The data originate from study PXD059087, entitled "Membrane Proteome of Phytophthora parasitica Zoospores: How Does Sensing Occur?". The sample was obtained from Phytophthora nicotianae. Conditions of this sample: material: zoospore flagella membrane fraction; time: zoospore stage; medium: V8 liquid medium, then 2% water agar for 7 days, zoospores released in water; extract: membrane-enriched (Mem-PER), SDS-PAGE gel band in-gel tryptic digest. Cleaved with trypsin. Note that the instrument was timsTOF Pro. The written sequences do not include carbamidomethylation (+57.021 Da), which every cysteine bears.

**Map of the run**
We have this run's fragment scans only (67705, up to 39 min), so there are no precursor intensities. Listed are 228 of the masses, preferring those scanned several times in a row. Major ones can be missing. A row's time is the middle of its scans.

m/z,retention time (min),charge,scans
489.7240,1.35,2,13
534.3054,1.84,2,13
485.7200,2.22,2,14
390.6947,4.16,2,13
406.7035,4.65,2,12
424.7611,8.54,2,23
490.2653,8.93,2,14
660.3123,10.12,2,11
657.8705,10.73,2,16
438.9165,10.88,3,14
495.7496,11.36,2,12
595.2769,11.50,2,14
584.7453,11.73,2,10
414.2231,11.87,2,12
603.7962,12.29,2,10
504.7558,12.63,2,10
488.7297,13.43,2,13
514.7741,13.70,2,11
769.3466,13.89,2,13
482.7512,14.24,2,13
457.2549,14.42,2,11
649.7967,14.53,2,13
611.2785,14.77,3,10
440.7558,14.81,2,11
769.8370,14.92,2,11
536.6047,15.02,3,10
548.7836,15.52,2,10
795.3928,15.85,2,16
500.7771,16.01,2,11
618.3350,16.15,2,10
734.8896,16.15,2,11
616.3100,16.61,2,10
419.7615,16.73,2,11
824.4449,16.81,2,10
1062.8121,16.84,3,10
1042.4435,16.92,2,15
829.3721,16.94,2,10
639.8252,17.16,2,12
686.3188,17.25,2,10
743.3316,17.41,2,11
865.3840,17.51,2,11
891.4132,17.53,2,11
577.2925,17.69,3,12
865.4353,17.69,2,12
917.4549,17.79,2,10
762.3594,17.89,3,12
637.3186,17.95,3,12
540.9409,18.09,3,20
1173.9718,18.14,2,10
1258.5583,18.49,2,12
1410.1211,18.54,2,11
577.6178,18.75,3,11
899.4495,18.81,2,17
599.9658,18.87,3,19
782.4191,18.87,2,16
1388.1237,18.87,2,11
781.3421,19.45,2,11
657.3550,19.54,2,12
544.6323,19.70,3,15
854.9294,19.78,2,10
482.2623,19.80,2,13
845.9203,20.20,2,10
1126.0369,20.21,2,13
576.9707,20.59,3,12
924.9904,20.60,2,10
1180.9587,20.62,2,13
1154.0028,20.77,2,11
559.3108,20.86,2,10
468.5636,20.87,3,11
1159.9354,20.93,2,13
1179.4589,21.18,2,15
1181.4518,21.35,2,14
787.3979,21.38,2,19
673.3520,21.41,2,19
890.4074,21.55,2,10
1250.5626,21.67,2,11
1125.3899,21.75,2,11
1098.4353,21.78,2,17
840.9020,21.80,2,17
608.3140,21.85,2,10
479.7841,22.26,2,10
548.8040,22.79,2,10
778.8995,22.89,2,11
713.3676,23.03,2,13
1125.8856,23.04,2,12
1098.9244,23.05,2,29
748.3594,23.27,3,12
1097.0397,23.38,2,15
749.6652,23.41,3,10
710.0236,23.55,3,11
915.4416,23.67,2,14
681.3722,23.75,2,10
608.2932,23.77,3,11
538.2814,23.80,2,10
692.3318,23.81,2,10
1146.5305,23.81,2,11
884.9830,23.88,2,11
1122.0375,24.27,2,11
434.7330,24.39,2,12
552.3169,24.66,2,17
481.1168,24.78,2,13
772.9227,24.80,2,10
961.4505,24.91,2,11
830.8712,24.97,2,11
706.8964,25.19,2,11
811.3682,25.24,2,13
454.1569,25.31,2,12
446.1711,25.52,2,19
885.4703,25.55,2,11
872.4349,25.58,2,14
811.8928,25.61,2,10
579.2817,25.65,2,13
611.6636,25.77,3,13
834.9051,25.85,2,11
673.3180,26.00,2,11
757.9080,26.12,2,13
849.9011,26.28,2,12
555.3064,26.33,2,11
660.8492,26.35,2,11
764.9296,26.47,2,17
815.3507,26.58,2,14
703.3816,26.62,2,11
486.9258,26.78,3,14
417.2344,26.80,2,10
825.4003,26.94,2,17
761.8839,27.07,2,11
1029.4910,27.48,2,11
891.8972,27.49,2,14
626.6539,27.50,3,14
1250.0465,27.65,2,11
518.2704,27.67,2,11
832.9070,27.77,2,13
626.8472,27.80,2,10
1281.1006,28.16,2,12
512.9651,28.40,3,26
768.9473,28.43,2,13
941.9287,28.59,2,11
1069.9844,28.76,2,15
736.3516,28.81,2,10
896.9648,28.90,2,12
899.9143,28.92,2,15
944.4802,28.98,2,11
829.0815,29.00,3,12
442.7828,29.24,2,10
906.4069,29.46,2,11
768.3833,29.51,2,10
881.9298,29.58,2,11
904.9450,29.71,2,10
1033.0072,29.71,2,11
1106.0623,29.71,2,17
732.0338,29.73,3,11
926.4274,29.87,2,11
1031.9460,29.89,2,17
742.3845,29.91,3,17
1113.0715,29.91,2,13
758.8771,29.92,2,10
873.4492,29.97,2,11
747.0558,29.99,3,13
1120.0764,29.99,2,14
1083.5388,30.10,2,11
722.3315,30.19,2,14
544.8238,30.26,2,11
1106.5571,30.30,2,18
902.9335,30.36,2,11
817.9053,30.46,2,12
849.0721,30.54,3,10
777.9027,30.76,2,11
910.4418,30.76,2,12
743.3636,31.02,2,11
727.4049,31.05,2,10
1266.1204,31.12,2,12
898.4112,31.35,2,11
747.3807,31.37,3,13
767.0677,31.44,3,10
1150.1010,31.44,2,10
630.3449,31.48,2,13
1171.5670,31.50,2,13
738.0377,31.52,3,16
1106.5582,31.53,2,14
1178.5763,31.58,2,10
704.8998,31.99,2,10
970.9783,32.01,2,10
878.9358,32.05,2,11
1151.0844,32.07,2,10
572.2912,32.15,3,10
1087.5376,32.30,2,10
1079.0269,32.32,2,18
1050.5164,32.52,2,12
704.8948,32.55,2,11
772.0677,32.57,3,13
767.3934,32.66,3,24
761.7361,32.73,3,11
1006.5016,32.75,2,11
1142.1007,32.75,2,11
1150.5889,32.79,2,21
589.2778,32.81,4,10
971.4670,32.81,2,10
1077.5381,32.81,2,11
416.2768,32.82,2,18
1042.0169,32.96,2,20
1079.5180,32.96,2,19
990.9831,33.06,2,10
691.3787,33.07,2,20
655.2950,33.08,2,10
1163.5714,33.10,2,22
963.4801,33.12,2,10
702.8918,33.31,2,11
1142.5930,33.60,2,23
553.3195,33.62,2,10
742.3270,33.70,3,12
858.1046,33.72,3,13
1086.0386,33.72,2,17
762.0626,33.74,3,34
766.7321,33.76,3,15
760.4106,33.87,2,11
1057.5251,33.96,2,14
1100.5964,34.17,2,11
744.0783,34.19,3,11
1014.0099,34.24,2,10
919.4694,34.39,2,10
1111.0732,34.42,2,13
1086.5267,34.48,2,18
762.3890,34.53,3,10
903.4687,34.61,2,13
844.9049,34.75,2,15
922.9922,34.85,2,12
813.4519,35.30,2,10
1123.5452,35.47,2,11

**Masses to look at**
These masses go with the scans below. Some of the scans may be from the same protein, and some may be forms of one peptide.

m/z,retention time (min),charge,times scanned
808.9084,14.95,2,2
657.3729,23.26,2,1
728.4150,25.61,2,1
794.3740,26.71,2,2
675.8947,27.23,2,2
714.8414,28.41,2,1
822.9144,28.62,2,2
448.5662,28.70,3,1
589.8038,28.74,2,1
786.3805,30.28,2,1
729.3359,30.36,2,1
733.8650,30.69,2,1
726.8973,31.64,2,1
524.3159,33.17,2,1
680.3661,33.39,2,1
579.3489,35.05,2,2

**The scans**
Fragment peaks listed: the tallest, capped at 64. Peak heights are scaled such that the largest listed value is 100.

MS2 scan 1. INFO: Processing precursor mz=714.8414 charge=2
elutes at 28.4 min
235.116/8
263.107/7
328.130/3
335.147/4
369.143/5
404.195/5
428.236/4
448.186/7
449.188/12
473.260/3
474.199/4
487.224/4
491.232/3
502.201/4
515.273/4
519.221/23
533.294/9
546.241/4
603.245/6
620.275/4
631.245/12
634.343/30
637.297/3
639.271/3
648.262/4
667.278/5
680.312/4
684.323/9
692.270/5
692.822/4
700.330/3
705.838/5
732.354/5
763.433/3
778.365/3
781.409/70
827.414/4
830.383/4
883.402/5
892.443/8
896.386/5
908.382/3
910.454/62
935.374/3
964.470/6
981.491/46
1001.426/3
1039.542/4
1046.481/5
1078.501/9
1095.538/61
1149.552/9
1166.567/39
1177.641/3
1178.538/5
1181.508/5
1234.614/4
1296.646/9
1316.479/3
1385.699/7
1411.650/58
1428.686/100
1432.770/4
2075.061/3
Ions assigned: [(533.294, "y5"), (634.343, "y6"), (781.409, "y7"), (910.454, "y8"), (981.491, "y9"), (1095.538, "y10"), (1166.567, "y11"), (263.107, "b2"), (448.186, "b4"), (519.221, "b5"), (648.262, "b6"), (896.386, "b8"), (1181.508, "b11"), (892.443, "y8-H2O"), (964.470, "y9-NH3"), (1078.501, "y10-NH3"), (1149.552, "y11-NH3"), (502.201, "b5-NH3"), (631.245, "b6-NH3"), (705.838, "prec-H2O(2+)"), (404.195, "internal FANA")]
Suggested sequence: DFANAEFTDAVTK, 0.99
Protein: Dolichyl-diphosphooligosaccharide--protein glycosyltransferase 48 kDa subunit (AM587_10008286, A0A0W8DG66)

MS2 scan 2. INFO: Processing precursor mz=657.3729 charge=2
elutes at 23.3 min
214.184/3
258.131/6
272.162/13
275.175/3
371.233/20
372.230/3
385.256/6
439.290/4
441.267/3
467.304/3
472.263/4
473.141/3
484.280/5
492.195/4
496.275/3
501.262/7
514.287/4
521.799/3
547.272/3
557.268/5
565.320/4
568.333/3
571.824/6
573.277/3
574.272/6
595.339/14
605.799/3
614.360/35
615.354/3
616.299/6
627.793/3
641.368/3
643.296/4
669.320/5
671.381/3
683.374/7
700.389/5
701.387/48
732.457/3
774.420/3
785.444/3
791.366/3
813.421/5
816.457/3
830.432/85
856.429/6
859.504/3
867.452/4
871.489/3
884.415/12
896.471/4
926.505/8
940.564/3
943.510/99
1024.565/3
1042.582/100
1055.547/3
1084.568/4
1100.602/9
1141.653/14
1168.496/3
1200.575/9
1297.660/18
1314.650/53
Ions assigned: [(275.175, "y2"), (614.360, "y5"), (701.387, "y6"), (830.432, "y7"), (943.510, "y8"), (472.263, "y8(2+)"), (1042.582, "y9"), (521.799, "y9(2+)"), (1141.653, "y10"), (272.162, "b3"), (371.233, "b4"), (700.389, "b7"), (926.505, "b9"), (683.374, "y6-H2O"), (1024.565, "y9-H2O"), (595.339, "b6-H2O")]
Suggested sequence: TAVVLESPELQK, 0.99
Protein: Dolichyl-diphosphooligosaccharide--protein glycosyltransferase 48 kDa subunit (AM587_10008286, A0A0W8DG66)

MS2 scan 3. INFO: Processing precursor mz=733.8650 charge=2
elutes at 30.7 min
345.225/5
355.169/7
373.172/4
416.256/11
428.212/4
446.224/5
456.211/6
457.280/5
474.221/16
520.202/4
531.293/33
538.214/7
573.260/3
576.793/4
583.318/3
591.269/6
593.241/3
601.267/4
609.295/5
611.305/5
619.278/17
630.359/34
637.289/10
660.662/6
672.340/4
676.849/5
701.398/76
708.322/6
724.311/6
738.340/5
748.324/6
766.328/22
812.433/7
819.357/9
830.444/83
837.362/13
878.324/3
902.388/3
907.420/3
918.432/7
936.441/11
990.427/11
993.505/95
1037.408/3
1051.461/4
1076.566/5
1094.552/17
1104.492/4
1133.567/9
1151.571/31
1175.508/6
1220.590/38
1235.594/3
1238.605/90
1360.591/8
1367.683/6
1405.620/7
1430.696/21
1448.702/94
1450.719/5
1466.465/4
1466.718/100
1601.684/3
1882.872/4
Ions assigned: [(345.225, "y3"), (531.293, "y5"), (630.359, "y6"), (701.398, "y7"), (830.444, "y8"), (993.505, "y9"), (1094.552, "y10"), (1151.571, "y11"), (1238.605, "y12"), (373.172, "b4"), (474.221, "b5"), (637.289, "b6"), (766.328, "b7"), (837.362, "b8"), (936.441, "b9"), (1051.461, "b10"), (1235.594, "b12"), (812.433, "y8-H2O"), (1133.567, "y11-H2O"), (1220.590, "y12-H2O"), (456.211, "b5-H2O"), (619.278, "b6-H2O"), (748.324, "b7-H2O"), (819.357, "b8-H2O"), (918.432, "b9-H2O"), (1104.492, "b11-H2O"), (446.224, "a5"), (1466.718, "prec")]
Suggested sequence: DLSGTYEAVDALGR, 0.99
Protein: Uncharacterized protein (L917_14271, W2KNW8)

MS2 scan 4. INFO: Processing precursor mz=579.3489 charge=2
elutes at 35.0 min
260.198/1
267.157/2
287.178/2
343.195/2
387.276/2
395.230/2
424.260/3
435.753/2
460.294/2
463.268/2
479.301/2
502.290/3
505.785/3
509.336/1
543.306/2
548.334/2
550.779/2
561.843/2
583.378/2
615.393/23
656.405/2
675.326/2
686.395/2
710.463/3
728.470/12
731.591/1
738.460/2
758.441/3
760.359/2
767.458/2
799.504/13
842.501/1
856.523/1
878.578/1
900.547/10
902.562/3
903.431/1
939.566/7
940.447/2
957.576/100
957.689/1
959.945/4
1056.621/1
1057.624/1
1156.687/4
Ions assigned: [(387.276, "y3"), (502.290, "y4"), (615.393, "y5"), (728.470, "y6"), (799.504, "y7"), (900.547, "y8"), (957.576, "y9"), (1056.621, "y10"), (543.306, "b6"), (656.405, "b7"), (710.463, "y6-H2O"), (939.566, "y9-H2O"), (1057.624, "y10+i")]
Suggested sequence: TVGTALLDVLR, 0.99
Protein: White protein (AM587_10007643, A0A0W8BX67)

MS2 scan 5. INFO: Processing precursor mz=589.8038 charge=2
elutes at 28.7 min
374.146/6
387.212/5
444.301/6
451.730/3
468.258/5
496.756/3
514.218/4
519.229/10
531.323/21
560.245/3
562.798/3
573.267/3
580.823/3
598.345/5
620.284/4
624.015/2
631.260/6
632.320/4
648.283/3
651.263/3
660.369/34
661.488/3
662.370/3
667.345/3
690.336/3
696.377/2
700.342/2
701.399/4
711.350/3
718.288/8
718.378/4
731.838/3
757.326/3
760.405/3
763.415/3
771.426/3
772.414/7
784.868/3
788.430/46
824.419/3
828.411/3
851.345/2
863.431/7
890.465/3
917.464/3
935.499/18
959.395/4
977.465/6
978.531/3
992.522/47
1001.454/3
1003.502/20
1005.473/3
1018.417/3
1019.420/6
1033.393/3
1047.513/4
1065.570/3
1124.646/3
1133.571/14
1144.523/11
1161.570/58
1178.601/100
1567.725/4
Ions assigned: [(444.301, "y4"), (531.323, "y5"), (660.369, "y6"), (788.430, "y7"), (935.499, "y8"), (468.258, "y8(2+)"), (992.522, "y9"), (496.756, "y9(2+)"), (519.229, "b4"), (648.283, "b5"), (631.260, "b5-NH3"), (718.288, "b6-NH3"), (620.284, "a5"), (1178.601, "prec")]
Suggested sequence: WGFQESGVLR, 0.99
Protein: Dolichyl-diphosphooligosaccharide--protein glycosyltransferase 48 kDa subunit (AM587_10008286, A0A0W8DG66)

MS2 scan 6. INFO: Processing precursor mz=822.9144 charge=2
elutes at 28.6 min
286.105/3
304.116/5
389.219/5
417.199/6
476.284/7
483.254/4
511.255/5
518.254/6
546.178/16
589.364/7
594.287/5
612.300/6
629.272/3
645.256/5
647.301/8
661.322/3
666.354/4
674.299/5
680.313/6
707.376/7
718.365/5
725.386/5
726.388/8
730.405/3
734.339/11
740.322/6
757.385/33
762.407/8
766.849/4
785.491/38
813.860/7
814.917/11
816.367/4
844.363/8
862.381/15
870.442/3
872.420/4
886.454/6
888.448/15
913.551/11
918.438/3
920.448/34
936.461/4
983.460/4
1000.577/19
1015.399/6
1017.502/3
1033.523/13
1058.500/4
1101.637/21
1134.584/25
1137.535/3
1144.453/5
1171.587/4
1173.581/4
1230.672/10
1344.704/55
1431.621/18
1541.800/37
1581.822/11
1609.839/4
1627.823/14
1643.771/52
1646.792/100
Ions assigned: [(757.385, "y7"), (920.448, "y8"), (1033.523, "y9"), (1134.584, "y10"), (1344.704, "y12"), (511.255, "b5"), (612.300, "b6"), (725.386, "b7"), (888.448, "b8"), (594.287, "b6-H2O"), (707.376, "b7-H2O"), (870.442, "b8-H2O"), (483.254, "a5")]
Suggested sequence: GDQPITLYPDAEVAR, 0.90
Protein: Dolichyl-diphosphooligosaccharide--protein glycosyltransferase 48 kDa subunit (AM587_10008286, A0A0W8DG66)

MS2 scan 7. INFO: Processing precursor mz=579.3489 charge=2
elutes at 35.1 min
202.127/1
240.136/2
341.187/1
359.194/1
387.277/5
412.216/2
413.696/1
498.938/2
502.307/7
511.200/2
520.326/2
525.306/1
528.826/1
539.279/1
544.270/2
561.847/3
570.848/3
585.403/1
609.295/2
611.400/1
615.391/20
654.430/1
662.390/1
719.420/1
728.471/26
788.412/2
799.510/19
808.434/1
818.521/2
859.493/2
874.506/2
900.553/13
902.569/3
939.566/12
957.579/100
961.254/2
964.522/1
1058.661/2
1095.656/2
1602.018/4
The same precursor as scan 4 and at about the same time. Shared peaks include that scan's y3, y5, y6, y7, y8 and y9.
Ions assigned: [(387.277, "y3"), (502.307, "y4"), (615.391, "y5"), (728.471, "y6"), (799.510, "y7"), (900.553, "y8"), (957.579, "y9"), (528.826, "y10(2+)"), (359.194, "b4"), (939.566, "y9-H2O"), (240.136, "b3-H2O"), (341.187, "b4-H2O"), (412.216, "b5-H2O"), (525.306, "b6-H2O"), (570.848, "prec-NH3(2+)")]
Suggested sequence: TVGTALLDVLR, 0.99
Protein: White protein (AM587_10007643, A0A0W8BX67)

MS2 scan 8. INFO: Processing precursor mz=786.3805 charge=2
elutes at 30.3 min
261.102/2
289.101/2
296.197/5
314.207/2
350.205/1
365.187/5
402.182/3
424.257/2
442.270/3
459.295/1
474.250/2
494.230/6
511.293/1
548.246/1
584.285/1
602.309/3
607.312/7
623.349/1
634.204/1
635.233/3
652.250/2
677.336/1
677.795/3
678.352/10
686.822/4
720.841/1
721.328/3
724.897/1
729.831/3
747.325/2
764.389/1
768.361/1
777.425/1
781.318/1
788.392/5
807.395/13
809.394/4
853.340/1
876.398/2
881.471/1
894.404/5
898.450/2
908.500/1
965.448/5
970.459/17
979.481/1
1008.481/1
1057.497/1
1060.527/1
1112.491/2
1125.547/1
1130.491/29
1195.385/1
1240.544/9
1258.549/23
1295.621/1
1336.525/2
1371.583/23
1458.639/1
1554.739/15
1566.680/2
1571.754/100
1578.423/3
Ions assigned: [(365.187, "y3"), (494.230, "y4"), (607.312, "y5"), (678.352, "y6"), (807.395, "y7"), (970.459, "y8"), (1130.491, "y9"), (1258.549, "y10"), (729.831, "y12(2+)"), (314.207, "b3"), (442.270, "b4"), (894.404, "b7"), (965.448, "b8"), (1112.491, "y9-H2O"), (1240.544, "y10-H2O"), (721.328, "y12-NH3(2+)"), (296.197, "b3-H2O"), (424.257, "b4-H2O"), (584.285, "b5-H2O"), (876.398, "b7-H2O"), (1060.527, "b9-H2O"), (1571.754, "prec"), (402.182, "internal LQC")]
Suggested sequence: LSLQCYEAIESMK, 0.99
Protein: White protein (AM587_10007643, A0A0W8BX67)

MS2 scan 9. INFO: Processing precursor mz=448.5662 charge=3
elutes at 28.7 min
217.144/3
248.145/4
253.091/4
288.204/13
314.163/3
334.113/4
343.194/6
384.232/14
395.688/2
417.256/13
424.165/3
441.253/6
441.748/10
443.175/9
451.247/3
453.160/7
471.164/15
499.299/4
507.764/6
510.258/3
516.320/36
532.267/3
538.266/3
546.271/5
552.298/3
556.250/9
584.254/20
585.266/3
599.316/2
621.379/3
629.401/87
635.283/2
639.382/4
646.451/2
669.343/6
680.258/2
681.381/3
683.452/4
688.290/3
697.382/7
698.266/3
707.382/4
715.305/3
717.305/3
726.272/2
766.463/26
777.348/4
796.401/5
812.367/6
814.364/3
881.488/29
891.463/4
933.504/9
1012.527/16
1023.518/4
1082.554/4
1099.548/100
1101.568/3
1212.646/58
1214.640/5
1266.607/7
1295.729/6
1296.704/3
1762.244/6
Ions assigned: [(288.204, "y2"), (516.320, "y4"), (629.401, "y5"), (766.463, "y6"), (881.488, "y7"), (441.253, "y7(2+)"), (1012.527, "y8"), (1099.548, "y9"), (1212.646, "y10"), (471.164, "internal SMDH")]
Suggested sequence: MLSMDHIVEIR, 0.99
Protein: White protein (AM587_10007643, A0A0W8BX67)

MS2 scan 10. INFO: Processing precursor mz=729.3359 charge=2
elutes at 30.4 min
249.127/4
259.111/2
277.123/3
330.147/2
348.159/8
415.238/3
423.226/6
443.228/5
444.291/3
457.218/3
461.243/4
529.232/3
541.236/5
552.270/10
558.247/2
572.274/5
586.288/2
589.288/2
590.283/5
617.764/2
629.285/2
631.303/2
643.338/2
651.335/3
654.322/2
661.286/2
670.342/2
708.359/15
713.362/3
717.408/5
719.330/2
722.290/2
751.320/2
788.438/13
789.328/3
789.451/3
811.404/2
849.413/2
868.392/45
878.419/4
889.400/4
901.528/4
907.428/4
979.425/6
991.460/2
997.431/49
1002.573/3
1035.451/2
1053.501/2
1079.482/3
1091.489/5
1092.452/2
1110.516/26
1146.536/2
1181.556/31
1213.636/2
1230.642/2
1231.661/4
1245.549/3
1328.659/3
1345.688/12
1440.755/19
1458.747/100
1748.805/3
Ions assigned: [(423.226, "y3"), (552.270, "y4"), (651.335, "y5"), (708.359, "y6"), (868.392, "y7"), (997.431, "y8"), (1110.516, "y9"), (1181.556, "y10"), (277.123, "b2"), (348.159, "b3"), (461.243, "b4"), (590.283, "b5"), (1035.451, "b9"), (979.425, "y8-H2O"), (259.111, "b2-H2O"), (330.147, "b3-H2O"), (443.228, "b4-H2O"), (572.274, "b5-H2O"), (789.328, "b7-H2O"), (249.127, "a2")]
Suggested sequence: EFALECGVEFEK, 0.99
Protein: Dolichyl-diphosphooligosaccharide--protein glycosyltransferase 48 kDa subunit (AM587_10008286, A0A0W8DG66)

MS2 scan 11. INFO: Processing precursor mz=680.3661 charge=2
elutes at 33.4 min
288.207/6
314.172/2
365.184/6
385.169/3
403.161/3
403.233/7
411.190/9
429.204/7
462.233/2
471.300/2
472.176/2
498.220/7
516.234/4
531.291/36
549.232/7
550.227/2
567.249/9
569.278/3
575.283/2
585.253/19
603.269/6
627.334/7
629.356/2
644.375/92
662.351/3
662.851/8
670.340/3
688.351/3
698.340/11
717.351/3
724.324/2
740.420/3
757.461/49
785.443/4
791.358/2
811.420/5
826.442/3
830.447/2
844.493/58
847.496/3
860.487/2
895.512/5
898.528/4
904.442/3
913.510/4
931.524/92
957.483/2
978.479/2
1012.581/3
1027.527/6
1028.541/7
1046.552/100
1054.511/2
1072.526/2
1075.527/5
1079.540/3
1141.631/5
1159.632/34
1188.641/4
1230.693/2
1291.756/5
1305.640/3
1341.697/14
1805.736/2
Ions assigned: [(288.207, "y2"), (403.233, "y3"), (531.291, "y4"), (644.375, "y5"), (757.461, "y6"), (844.493, "y7"), (931.524, "y8"), (1046.552, "y9"), (1159.632, "y10"), (1230.693, "y11"), (314.172, "b3"), (429.204, "b4"), (516.234, "b5"), (603.269, "b6"), (957.483, "b9"), (1072.526, "b10"), (913.510, "y8-H2O"), (1028.541, "y9-H2O"), (1141.631, "y10-H2O"), (411.190, "b4-H2O"), (498.220, "b5-H2O"), (585.253, "b6-H2O"), (698.340, "b7-H2O"), (811.420, "b8-H2O"), (1054.511, "b10-H2O")]
Suggested sequence: EALDSSILQDLR, 0.99
Protein: White protein (AM587_10007643, A0A0W8BX67)

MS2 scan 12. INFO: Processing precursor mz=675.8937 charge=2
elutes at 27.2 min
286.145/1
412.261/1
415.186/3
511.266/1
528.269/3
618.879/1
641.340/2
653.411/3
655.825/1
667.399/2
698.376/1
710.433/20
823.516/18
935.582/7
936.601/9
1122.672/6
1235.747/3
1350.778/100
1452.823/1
Ions assigned: [(653.411, "y6"), (710.433, "y7"), (823.516, "y8"), (412.261, "y8(2+)"), (936.601, "y9"), (1122.672, "y11"), (1235.747, "y12"), (286.145, "b3"), (415.186, "b4"), (528.269, "b5"), (641.340, "b6"), (698.376, "b7"), (1350.778, "prec")]
Suggested sequence: DLGEILGGKPVPR, 0.99
Protein: White protein (AM587_10007643, A0A0W8BX67)

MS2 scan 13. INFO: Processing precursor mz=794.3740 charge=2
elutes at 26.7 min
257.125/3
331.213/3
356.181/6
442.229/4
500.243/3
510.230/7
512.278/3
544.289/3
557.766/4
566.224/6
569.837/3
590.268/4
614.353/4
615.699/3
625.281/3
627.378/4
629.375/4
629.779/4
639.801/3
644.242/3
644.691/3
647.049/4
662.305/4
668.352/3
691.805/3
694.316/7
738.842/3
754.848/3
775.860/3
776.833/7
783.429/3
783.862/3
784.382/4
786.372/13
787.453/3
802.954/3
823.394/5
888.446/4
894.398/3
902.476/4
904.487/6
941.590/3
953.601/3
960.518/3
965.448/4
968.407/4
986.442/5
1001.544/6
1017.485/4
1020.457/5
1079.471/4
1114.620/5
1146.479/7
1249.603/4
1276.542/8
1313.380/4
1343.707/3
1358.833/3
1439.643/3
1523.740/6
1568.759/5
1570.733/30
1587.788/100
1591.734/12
Relative to scan 8, this peptide measures about 15.99 Da heavier. Shared peaks include scan 8's b7 and b8. Moved by the same mass: scan 8's y4 to 510.230, y7 to 823.394, y8 to 986.442, y9 to 1146.479.
Ions assigned: [(510.230, "y4"), (823.394, "y7"), (986.442, "y8"), (1146.479, "y9"), (694.316, "y11(2+)"), (894.398, "b7"), (965.448, "b8")]
Suggested sequence: LSLQCYEAIESM(ox)K, 0.90
Protein: White protein (AM587_10007643, A0A0W8BX67)

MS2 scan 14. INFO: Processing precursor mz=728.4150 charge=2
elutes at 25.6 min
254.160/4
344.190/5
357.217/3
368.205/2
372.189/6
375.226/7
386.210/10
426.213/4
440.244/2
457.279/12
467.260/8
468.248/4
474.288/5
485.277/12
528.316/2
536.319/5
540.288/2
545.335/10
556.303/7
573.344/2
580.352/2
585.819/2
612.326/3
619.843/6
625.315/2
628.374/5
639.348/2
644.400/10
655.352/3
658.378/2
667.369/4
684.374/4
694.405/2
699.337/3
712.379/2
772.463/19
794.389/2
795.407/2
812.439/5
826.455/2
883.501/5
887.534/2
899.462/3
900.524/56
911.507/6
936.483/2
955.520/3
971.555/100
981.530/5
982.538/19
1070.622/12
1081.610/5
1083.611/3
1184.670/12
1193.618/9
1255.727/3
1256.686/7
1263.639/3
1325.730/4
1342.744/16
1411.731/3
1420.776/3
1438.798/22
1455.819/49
Ions assigned: [(375.226, "y3"), (474.288, "y4"), (545.335, "y5"), (644.400, "y6"), (772.463, "y7"), (900.524, "y8"), (971.555, "y9"), (1070.622, "y10"), (1184.670, "y11"), (1255.727, "y12"), (1342.744, "y13"), (386.210, "b4"), (485.277, "b5"), (556.303, "b6"), (684.374, "b7"), (812.439, "b8"), (911.507, "b9"), (982.538, "b10"), (1081.610, "b11"), (357.217, "y3-H2O"), (528.316, "y5-NH3"), (883.501, "y8-NH3"), (619.843, "y12-NH3(2+)"), (1325.730, "y13-NH3"), (467.260, "b5-H2O"), (468.248, "b5-NH3"), (795.407, "b8-NH3"), (1193.618, "b12-NH3"), (457.279, "a5"), (372.189, "internal SANV")]
Suggested sequence: ISANVAQQVAVEVK, 0.99
Protein: White protein (AM587_10007643, A0A0W8BX67)

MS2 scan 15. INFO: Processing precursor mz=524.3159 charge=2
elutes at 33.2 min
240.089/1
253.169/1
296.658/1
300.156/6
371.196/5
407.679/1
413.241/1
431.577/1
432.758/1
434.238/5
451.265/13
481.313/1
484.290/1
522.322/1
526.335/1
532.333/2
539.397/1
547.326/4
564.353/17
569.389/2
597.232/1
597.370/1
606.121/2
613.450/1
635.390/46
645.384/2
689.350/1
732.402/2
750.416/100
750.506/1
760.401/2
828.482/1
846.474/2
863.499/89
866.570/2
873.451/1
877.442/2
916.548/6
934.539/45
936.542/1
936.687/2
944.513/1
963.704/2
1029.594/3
Ions assigned: [(451.265, "y3"), (564.353, "y4"), (635.390, "y5"), (750.416, "y6"), (863.499, "y7"), (934.539, "y8"), (413.241, "b4"), (434.238, "y3-NH3"), (547.326, "y4-NH3"), (732.402, "y6-H2O"), (846.474, "y7-NH3"), (300.156, "internal ALD"), (371.196, "internal ALDA")]
Suggested sequence: LALDALYLR, 0.99
Protein: White protein (AM587_10007643, A0A0W8BX67)

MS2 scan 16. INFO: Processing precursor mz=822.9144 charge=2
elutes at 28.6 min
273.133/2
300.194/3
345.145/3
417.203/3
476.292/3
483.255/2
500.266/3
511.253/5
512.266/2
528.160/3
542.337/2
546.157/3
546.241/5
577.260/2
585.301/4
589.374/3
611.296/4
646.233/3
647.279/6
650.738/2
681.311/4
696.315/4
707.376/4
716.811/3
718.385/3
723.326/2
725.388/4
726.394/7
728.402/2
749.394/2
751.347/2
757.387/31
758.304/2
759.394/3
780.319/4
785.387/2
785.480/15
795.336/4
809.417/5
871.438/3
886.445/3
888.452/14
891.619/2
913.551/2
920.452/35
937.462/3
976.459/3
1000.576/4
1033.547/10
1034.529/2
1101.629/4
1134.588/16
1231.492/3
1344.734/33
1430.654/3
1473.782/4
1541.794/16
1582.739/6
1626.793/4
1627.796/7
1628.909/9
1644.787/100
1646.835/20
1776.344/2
The same precursor as scan 6 and at about the same time. The peaks in common include that scan's b5, b7, b8, y7, y8 and y10.
Ions assigned: [(757.387, "y7"), (920.452, "y8"), (1033.547, "y9"), (1134.588, "y10"), (1344.734, "y12"), (511.253, "b5"), (725.388, "b7"), (888.452, "b8"), (707.376, "b7-H2O"), (871.438, "b8-NH3")]
Suggested sequence: GDQPITLYPDAEVAR, 0.90
Protein: Dolichyl-diphosphooligosaccharide--protein glycosyltransferase 48 kDa subunit (AM587_10008286, A0A0W8DG66)

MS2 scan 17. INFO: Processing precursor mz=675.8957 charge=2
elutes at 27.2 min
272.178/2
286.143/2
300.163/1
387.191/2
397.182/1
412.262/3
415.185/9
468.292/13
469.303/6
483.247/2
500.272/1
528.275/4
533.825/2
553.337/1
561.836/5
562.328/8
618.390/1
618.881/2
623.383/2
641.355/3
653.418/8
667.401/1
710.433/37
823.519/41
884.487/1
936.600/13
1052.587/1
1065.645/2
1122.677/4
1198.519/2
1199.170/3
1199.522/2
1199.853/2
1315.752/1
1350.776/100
The same precursor as scan 12 and at about the same time. Recurring here: scan 12's b5, b6, y6, y7, y8, y8(2+), y9 and y11.
Ions assigned: [(272.178, "y2"), (468.292, "y4"), (653.418, "y6"), (710.433, "y7"), (823.519, "y8"), (412.262, "y8(2+)"), (936.600, "y9"), (1065.645, "y10"), (1122.677, "y11"), (561.836, "y11(2+)"), (618.390, "y12(2+)"), (286.143, "b3"), (415.185, "b4"), (528.275, "b5"), (641.355, "b6"), (387.191, "a4"), (500.272, "a5"), (1350.776, "prec")]
Suggested sequence: DLGEILGGKPVPR, 0.99
Protein: White protein (AM587_10007643, A0A0W8BX67)

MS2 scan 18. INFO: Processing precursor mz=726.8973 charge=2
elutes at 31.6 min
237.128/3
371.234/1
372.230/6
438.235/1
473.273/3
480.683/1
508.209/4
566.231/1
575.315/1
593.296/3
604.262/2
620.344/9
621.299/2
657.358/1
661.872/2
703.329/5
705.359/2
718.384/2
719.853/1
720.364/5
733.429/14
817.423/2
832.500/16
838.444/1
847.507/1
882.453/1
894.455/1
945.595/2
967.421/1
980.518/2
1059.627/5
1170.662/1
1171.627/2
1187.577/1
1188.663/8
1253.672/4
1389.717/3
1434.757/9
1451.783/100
Ions assigned: [(372.230, "y3"), (473.273, "y4"), (620.344, "y5"), (733.429, "y6"), (832.500, "y7"), (945.595, "y8"), (1059.627, "y9"), (1188.663, "y10"), (508.209, "b4"), (621.299, "b5"), (720.364, "b6"), (980.518, "b8"), (1170.662, "y10-H2O"), (1171.627, "y10-NH3"), (604.262, "b5-NH3"), (703.329, "b6-NH3"), (237.128, "a2"), (593.296, "a5"), (718.384, "prec-NH3(2+)")]
Suggested sequence: TYENLVLFTPQK, 0.99
Protein: Dolichyl-diphosphooligosaccharide--protein glycosyltransferase 48 kDa subunit (AM587_10008286, A0A0W8DG66)

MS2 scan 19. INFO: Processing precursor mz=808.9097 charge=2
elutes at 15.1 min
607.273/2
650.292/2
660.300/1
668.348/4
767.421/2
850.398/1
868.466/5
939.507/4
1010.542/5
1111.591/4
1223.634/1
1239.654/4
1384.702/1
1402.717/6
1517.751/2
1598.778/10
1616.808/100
Ions assigned: [(668.348, "y5"), (767.421, "y6"), (868.466, "y7"), (939.507, "y8"), (1010.542, "y9"), (1111.591, "y10"), (1239.654, "y11"), (1402.717, "y12"), (1517.751, "y13"), (607.273, "b5"), (850.398, "b8"), (1384.702, "y12-H2O"), (660.300, "b6-H2O"), (1616.808, "prec")]
Suggested sequence: VDYQTAATVHENLR, 0.99
Protein: White protein (AM587_10007643, A0A0W8BX67)

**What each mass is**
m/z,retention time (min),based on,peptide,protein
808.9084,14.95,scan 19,VDYQTAATVHENLR,White protein (A0A0W8BX67)
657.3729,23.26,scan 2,TAVVLESPELQK,Dolichyl-diphosphooligosaccharide--protein glycosyltransferase 48 kDa subunit (A0A0W8DG66)
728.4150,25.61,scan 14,ISANVAQQVAVEVK,White protein (A0A0W8BX67)
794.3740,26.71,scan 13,LSLQCYEAIESM(ox)K,White protein (A0A0W8BX67)
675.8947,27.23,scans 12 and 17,DLGEILGGKPVPR,White protein (A0A0W8BX67)
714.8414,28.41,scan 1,DFANAEFTDAVTK,Dolichyl-diphosphooligosaccharide--protein glycosyltransferase 48 kDa subunit (A0A0W8DG66)
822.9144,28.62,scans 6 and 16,GDQPITLYPDAEVAR,Dolichyl-diphosphooligosaccharide--protein glycosyltransferase 48 kDa subunit (A0A0W8DG66)
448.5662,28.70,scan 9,MLSMDHIVEIR,White protein (A0A0W8BX67)
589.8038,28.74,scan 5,WGFQESGVLR,Dolichyl-diphosphooligosaccharide--protein glycosyltransferase 48 kDa subunit (A0A0W8DG66)
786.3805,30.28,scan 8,LSLQCYEAIESMK,White protein (A0A0W8BX67)
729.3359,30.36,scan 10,EFALECGVEFEK,Dolichyl-diphosphooligosaccharide--protein glycosyltransferase 48 kDa subunit (A0A0W8DG66)
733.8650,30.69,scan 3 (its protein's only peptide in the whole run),DLSGTYEAVDALGR,Uncharacterized protein (W2KNW8) (rests on one peptide)
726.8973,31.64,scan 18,TYENLVLFTPQK,Dolichyl-diphosphooligosaccharide--protein glycosyltransferase 48 kDa subunit (A0A0W8DG66)
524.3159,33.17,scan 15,LALDALYLR,White protein (A0A0W8BX67)
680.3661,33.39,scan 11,EALDSSILQDLR,White protein (A0A0W8BX67)
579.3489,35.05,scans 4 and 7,TVGTALLDVLR,White protein (A0A0W8BX67)

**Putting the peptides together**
- Scans 1, 2, 5, 6, 10, 16 and 18: 6 peptides of Dolichyl-diphosphooligosaccharide--protein glycosyltransferase 48 kDa subunit (AM587_10008286, A0A0W8DG66). These scans cover residues 24-35, 71-82, 116-127, 254-276 and 300-314 of its 448 residues.
- Scans 4, 7, 8, 9, 11, 12, 13, 14, 15, 17 and 19: 8 peptides of White protein (AM587_10007643, A0A0W8BX67). These scans cover residues 892-905, 980-990, 1013-1050, 1055-1065, 1139-1152 and 2090-2098 of its 2210 residues.